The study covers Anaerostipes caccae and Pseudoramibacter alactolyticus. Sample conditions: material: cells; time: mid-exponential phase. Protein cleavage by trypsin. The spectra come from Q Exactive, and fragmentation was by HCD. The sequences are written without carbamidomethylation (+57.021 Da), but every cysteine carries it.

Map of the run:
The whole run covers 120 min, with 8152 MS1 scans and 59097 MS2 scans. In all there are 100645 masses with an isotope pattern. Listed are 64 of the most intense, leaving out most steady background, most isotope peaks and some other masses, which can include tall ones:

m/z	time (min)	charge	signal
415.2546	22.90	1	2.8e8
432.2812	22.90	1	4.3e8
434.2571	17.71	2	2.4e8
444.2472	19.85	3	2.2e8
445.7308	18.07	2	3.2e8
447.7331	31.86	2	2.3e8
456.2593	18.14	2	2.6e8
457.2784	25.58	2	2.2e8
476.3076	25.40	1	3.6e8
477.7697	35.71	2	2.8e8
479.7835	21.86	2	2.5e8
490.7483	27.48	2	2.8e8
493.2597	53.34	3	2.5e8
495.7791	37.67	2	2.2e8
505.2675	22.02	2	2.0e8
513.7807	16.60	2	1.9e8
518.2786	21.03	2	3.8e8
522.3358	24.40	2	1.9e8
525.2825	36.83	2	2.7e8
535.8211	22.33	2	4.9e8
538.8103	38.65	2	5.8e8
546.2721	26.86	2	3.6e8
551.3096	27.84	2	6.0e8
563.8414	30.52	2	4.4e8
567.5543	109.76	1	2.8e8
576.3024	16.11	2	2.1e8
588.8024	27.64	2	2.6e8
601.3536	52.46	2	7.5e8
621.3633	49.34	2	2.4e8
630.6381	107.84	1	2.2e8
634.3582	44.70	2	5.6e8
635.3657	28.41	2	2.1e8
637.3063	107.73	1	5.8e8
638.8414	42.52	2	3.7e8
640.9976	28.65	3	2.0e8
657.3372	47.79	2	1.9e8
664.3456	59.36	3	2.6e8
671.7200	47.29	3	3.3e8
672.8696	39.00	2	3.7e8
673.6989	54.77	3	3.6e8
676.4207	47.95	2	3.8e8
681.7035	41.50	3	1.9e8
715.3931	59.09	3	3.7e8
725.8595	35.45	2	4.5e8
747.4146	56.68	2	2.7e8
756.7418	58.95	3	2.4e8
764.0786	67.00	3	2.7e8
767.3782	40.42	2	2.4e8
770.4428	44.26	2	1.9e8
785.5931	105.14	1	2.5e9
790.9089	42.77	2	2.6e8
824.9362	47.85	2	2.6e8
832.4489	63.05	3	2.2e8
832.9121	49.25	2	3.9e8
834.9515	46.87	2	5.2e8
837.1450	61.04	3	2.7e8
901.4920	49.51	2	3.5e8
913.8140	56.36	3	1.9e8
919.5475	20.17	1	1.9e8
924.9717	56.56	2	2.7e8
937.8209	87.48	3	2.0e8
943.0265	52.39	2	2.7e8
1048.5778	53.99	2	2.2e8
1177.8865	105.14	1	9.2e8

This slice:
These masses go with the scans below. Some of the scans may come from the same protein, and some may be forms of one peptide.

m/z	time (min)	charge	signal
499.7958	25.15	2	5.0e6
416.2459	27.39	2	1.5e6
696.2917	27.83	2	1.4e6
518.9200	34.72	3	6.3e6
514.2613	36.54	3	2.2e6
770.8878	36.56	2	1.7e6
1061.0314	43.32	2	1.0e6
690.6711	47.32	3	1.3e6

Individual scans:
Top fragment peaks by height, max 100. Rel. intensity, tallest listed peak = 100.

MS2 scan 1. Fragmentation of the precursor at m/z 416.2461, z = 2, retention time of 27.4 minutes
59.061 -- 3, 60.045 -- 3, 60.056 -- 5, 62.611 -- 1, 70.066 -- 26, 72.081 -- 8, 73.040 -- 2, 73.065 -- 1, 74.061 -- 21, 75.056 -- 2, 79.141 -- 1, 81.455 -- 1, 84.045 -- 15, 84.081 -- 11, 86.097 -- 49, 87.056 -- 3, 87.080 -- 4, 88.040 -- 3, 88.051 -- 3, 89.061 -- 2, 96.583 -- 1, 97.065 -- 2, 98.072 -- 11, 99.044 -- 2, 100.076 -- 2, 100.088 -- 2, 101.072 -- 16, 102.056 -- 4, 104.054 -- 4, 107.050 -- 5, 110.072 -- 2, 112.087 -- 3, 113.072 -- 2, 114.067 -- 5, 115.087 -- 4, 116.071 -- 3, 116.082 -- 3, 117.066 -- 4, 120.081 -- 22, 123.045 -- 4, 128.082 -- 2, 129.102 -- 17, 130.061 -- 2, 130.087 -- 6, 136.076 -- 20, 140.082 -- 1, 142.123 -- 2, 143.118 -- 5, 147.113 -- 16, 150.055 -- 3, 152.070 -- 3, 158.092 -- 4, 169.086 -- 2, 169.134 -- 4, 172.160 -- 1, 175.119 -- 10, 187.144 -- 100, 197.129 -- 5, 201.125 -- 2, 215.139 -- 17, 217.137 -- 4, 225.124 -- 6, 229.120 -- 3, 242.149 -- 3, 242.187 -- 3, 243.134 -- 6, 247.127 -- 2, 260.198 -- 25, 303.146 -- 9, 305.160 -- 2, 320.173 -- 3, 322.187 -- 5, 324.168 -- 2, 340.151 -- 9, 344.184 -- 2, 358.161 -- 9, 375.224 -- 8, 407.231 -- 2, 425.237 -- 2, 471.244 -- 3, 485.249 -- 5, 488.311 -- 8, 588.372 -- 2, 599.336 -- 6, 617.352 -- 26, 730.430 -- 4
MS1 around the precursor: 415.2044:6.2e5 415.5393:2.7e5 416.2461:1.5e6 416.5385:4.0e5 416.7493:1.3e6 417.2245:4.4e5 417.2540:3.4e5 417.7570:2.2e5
Labelled peaks: 147.113 y1; 260.198 y2; 375.224 y3; 488.311 y4; 617.352 y5; 730.430 y6; 215.139 b2; 344.184 b3; 129.102 y1-H2O; 130.087 y1-NH3; 242.187 y2-H2O; 599.336 y5-H2O; 197.129 b2-H2O; 74.061 a1; 187.144 a2; 201.125 ID-CO internal; 225.124 LE-H2O internal; 229.120 ID internal; 243.134 LE internal; 340.151 EID-H2O internal; 358.161 EID internal; 471.244 LEID internal; 84.045 immonium E-H2O; 84.081 immonium K-NH3; 86.097 immonium L/I; 88.040 immonium D; 102.056 immonium E
Top candidate: TLEIDLK
Confidence in the match: very high

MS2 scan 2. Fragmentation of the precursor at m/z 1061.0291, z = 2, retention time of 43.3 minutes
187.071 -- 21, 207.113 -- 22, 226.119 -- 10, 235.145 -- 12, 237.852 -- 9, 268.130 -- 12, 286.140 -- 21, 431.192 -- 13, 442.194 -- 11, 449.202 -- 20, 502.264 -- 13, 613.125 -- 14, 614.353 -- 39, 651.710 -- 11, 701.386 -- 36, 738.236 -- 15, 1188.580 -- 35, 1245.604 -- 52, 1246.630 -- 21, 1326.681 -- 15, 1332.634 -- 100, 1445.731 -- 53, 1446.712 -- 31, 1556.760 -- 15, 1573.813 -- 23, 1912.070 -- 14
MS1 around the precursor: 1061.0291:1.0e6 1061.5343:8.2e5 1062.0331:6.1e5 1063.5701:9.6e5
Labelled peaks: 614.353 y5; 701.386 y6; 1188.580 y10; 1245.604 y11; 1332.634 y12; 1445.731 y13; 1573.813 y14; 187.071 b2; 286.140 b3; 449.202 b4; 1556.760 y14-NH3; 268.130 b3-H2O; 431.192 b4-H2O; 226.119 PQ internal; 442.194 ESPQ internal
Top candidate: EGVYVQLSGPNFESPQEIK
Confidence in the match: very high

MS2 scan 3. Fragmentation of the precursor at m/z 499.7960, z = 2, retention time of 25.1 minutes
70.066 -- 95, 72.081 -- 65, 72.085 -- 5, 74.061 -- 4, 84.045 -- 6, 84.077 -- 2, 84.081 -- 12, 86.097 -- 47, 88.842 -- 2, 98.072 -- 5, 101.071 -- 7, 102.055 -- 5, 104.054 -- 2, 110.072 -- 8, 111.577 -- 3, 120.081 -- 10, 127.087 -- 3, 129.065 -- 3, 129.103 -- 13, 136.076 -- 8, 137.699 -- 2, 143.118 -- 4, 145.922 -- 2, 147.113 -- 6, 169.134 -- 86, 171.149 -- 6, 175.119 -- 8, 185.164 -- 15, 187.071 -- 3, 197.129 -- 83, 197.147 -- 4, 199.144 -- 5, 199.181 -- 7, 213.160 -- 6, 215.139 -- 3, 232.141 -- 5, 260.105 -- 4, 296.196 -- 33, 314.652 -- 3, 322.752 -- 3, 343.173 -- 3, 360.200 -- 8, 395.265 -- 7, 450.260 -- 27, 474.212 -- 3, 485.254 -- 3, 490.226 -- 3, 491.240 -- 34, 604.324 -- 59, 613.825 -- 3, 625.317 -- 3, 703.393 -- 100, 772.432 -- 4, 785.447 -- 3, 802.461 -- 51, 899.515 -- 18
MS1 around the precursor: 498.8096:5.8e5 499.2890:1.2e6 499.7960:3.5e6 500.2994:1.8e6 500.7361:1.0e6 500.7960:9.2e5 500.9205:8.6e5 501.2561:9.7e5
Labelled peaks: 175.119 y1; 232.141 y2; 360.200 y3; 491.240 y4; 604.324 y5; 703.393 y6; 802.461 y7; 899.515 y8; 450.260 y8²⁺; 197.129 b2; 296.196 b3; 395.265 b4; 343.173 y3-NH3; 474.212 y4-NH3; 169.134 a2; 171.149 VV-CO internal; 185.164 VI-CO internal; 199.144 VV internal; 213.160 VI internal; 260.105 MQ internal; 70.066 immonium P; 72.081 immonium V; 84.045 immonium Q-NH3; 86.097 immonium L/I; 101.071 immonium Q; 104.054 immonium M
Top candidate: VPVVIMQGR
Confidence in the match: very high

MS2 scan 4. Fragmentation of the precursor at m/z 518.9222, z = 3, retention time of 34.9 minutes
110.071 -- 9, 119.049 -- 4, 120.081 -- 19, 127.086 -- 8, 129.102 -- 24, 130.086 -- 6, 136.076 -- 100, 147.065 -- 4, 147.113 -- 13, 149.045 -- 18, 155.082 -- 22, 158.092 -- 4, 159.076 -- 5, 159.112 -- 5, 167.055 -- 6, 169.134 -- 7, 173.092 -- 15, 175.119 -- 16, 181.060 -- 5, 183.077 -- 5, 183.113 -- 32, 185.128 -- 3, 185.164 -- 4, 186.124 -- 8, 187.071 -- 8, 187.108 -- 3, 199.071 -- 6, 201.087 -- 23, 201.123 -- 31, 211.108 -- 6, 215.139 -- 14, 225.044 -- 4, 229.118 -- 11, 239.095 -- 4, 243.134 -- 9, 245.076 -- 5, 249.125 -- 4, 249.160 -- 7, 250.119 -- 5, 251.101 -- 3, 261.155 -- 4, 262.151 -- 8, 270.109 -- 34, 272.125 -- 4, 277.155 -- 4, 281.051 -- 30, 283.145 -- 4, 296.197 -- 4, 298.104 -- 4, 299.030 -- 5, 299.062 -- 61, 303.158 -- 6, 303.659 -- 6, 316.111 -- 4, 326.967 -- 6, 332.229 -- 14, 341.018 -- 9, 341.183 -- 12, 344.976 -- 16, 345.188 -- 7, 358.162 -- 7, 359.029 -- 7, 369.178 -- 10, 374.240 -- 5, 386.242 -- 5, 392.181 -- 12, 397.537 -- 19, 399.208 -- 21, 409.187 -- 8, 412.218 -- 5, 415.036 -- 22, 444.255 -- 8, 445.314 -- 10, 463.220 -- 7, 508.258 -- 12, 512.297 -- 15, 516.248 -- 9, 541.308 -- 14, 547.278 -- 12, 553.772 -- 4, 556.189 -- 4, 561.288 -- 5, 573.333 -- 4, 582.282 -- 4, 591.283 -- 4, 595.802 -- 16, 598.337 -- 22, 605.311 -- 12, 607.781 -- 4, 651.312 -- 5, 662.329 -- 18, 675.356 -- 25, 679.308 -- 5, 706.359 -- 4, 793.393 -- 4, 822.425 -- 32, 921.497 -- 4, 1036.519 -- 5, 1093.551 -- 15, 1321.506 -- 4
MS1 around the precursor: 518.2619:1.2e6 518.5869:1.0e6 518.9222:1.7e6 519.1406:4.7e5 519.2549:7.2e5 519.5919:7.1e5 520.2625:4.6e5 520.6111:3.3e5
Labelled peaks: none
Top candidate: not identified

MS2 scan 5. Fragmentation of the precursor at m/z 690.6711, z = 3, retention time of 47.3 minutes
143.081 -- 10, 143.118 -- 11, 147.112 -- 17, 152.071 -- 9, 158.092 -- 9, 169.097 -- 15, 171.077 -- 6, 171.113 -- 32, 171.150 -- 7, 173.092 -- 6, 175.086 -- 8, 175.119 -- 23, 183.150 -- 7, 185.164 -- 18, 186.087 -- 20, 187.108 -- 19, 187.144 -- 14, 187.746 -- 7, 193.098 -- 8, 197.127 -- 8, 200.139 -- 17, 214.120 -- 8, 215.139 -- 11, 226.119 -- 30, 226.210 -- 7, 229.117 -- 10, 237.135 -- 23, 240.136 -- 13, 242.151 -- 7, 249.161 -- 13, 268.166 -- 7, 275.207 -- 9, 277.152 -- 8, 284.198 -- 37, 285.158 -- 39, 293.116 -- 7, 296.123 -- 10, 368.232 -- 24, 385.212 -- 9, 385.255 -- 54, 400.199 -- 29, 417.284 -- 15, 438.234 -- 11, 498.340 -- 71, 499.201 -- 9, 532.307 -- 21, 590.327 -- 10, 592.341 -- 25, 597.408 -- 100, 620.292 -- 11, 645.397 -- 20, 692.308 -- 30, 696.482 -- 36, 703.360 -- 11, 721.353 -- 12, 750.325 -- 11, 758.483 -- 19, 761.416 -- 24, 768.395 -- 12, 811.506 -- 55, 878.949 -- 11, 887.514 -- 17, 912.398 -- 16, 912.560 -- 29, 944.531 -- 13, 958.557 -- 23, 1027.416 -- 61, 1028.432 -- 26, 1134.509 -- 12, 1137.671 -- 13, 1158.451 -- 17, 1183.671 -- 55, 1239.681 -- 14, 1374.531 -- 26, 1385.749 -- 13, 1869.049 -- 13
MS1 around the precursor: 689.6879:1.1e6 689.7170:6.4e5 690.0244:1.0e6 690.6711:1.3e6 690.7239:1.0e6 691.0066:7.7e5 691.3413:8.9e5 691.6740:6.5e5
Labelled peaks: 175.119 y1; 385.255 y3; 498.340 y4; 597.408 y5; 696.482 y6; 811.506 y7; 912.560 y8; 237.135 b2; 400.199 b3; 692.308 b5; 912.398 b7; 1027.416 b8; 1158.451 b9; 1374.531 b11; 158.092 y1-NH3; 368.232 y3-NH3; 293.116 YE internal
Top candidate: VHYYEGYDMTDVVLPIR
Confidence in the match: very high

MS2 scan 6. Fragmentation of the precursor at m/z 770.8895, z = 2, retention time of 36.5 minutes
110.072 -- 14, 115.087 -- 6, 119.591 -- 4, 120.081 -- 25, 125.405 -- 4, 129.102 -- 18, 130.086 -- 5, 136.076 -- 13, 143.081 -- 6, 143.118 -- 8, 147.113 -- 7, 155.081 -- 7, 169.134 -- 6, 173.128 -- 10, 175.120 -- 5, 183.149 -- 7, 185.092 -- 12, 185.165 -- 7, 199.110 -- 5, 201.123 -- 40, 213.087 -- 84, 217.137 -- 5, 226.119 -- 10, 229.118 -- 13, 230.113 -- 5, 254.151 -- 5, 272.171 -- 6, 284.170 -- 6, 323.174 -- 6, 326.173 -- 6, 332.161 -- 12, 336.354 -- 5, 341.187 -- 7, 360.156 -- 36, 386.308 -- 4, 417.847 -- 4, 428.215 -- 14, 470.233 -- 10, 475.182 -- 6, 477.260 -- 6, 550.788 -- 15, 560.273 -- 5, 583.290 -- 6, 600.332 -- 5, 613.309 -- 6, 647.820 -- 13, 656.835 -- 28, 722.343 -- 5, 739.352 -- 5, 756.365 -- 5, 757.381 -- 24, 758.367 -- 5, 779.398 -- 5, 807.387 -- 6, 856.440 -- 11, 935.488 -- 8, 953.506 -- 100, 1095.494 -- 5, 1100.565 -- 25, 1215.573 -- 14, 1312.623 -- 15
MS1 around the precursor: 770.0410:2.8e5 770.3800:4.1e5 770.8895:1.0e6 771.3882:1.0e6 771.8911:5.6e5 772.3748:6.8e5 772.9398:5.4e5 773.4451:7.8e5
Labelled peaks: 147.113 y1; 284.170 y2; 341.187 y3; 470.233 y4; 757.381 y7; 856.440 y8; 953.506 y9; 477.260 y9²⁺; 1100.565 y10; 550.788 y10²⁺; 656.835 y12²⁺; 229.118 b2; 326.173 b3; 129.102 y1-H2O; 130.086 y1-NH3; 935.488 y9-H2O; 647.820 y12-H2O²⁺; 201.123 a2; 185.092 PD-CO internal; 213.087 PD internal; 360.156 PDF internal; 110.072 immonium H; 120.081 immonium F
Top candidate: DLPDFPVSTVEGHK
Confidence in the match: very high

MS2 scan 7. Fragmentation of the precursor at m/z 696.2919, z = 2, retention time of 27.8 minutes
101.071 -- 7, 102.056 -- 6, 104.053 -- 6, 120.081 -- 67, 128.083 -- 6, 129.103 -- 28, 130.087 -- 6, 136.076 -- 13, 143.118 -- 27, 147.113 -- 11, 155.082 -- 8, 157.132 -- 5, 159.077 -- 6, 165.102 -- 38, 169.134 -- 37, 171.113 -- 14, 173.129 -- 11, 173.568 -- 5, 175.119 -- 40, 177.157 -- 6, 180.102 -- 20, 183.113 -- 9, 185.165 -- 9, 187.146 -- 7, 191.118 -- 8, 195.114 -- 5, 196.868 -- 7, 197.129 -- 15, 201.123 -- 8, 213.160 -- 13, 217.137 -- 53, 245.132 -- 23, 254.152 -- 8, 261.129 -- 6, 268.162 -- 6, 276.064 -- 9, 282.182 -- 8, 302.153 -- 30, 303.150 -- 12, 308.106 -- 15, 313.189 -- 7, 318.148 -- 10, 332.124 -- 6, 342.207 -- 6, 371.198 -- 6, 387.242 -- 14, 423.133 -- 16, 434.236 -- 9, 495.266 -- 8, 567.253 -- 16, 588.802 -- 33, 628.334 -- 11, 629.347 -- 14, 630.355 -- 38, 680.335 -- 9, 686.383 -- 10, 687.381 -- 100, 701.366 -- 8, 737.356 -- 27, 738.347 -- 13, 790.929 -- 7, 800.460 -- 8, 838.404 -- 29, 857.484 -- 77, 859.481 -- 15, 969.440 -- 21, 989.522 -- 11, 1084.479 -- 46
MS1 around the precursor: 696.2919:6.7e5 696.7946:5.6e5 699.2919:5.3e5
Labelled peaks: 175.119 y1; 567.253 y4; 680.335 y5; 737.356 y6; 838.404 y7; 969.440 y8; 1084.479 y9; 308.106 b2; 423.133 b3; 104.053 immonium M; 120.081 immonium F; 136.076 immonium Y
Top candidate: FCDMTGIYNDR
Confidence in the match: very high

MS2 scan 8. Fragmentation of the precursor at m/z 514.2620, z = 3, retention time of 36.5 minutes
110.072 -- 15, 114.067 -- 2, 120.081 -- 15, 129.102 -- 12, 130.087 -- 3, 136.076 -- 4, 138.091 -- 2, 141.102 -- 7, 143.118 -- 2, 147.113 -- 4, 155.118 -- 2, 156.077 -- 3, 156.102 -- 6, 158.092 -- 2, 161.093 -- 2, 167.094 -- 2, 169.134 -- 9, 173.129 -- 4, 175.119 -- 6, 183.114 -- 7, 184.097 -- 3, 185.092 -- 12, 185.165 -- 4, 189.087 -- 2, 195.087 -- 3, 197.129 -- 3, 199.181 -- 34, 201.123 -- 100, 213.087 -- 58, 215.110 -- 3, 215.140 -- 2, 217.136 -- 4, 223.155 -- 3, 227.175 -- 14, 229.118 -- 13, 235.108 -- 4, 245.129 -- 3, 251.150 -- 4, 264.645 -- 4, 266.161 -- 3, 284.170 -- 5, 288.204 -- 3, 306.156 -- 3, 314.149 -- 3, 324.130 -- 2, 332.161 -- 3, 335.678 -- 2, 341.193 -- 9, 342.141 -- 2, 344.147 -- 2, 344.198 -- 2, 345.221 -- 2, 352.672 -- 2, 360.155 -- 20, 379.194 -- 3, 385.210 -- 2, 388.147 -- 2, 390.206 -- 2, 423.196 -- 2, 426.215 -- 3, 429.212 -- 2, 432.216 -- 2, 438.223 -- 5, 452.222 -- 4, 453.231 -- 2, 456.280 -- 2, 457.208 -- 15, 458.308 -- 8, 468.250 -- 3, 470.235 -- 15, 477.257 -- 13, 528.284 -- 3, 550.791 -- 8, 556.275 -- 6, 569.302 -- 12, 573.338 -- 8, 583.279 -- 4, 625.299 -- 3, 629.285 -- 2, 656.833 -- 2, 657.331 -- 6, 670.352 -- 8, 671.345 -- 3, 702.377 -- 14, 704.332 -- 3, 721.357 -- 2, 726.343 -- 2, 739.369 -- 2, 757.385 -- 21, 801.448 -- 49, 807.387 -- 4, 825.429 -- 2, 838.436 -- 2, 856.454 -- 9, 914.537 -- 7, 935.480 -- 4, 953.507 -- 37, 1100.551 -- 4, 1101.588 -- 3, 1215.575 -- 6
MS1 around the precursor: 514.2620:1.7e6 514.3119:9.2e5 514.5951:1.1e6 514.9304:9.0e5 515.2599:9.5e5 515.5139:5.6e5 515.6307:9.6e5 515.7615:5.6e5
Same neutral mass as scan 6, at another charge and at about the same time. Shared peaks include scan 6's y3, y4, y7, y8, y9, y9²⁺, y10²⁺ and y12²⁺.
Labelled peaks: 147.113 y1; 284.170 y2; 341.193 y3; 470.235 y4; 569.302 y5; 670.352 y6; 335.678 y6²⁺; 757.385 y7; 379.194 y7²⁺; 856.454 y8; 953.507 y9; 477.257 y9²⁺; 550.791 y10²⁺; 656.833 y12²⁺; 438.223 y12³⁺; 229.118 b2; 129.102 y1-H2O; 130.087 y1-NH3; 266.161 y2-H2O; 452.222 y4-H2O; 739.369 y7-H2O; 838.436 y8-H2O; 468.250 y9-H2O²⁺; 201.123 a2; 161.093 ST-CO internal; 167.094 GH-CO internal; 169.134 PV-CO internal; 185.092 PD-CO internal; 189.087 ST internal; 195.087 GH internal; 197.129 PV internal; 213.087 PD internal; 217.136 FP-CO internal; 245.129 FP internal; 324.130 EGH internal; 344.198 FPV internal; 360.155 PDF internal; 385.210 PVST internal; 423.196 VEGH internal; 457.208 PDFP internal; 556.275 PDFPV internal; 110.072 immonium H; 120.081 immonium F
Top candidate: DLPDFPVSTVEGHK
Confidence in the match: very high
Probably co-isolated: IIVEDLGIR (2+, m/z 514.31): 175.119 y1; 227.175 b2; 288.204 y2; 458.308 y4; 573.338 y5; 702.377 y6; 801.448 y7; 914.537 y8

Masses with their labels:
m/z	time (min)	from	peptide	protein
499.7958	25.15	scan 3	VPVVIMQGR	Purine nucleoside phosphorylase (B0MD64)
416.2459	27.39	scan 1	TLEIDLK	Purine nucleoside phosphorylase (B0MD64)
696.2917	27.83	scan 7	FCDMTGIYNDR	Purine nucleoside phosphorylase (B0MD64)
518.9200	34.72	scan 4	unknown	-
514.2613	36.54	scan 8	DLPDFPVSTVEGHK	Purine nucleoside phosphorylase (B0MD64)
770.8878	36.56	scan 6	DLPDFPVSTVEGHK	Purine nucleoside phosphorylase (B0MD64)
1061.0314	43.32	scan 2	EGVYVQLSGPNFESPQEIK	Purine nucleoside phosphorylase (B0MD64)
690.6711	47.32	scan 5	VHYYEGYDMTDVVLPIR	Purine nucleoside phosphorylase (B0MD64)

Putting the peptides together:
- Scans 1, 2, 3, 5, 6, 7 and 8: 6 peptides of Purine nucleoside phosphorylase (ANACAC_01507, B0MD64, Anaerostipes caccae). These scans cover residues 50-63, 74-99, 154-164 and 175-200 of its 277 residues.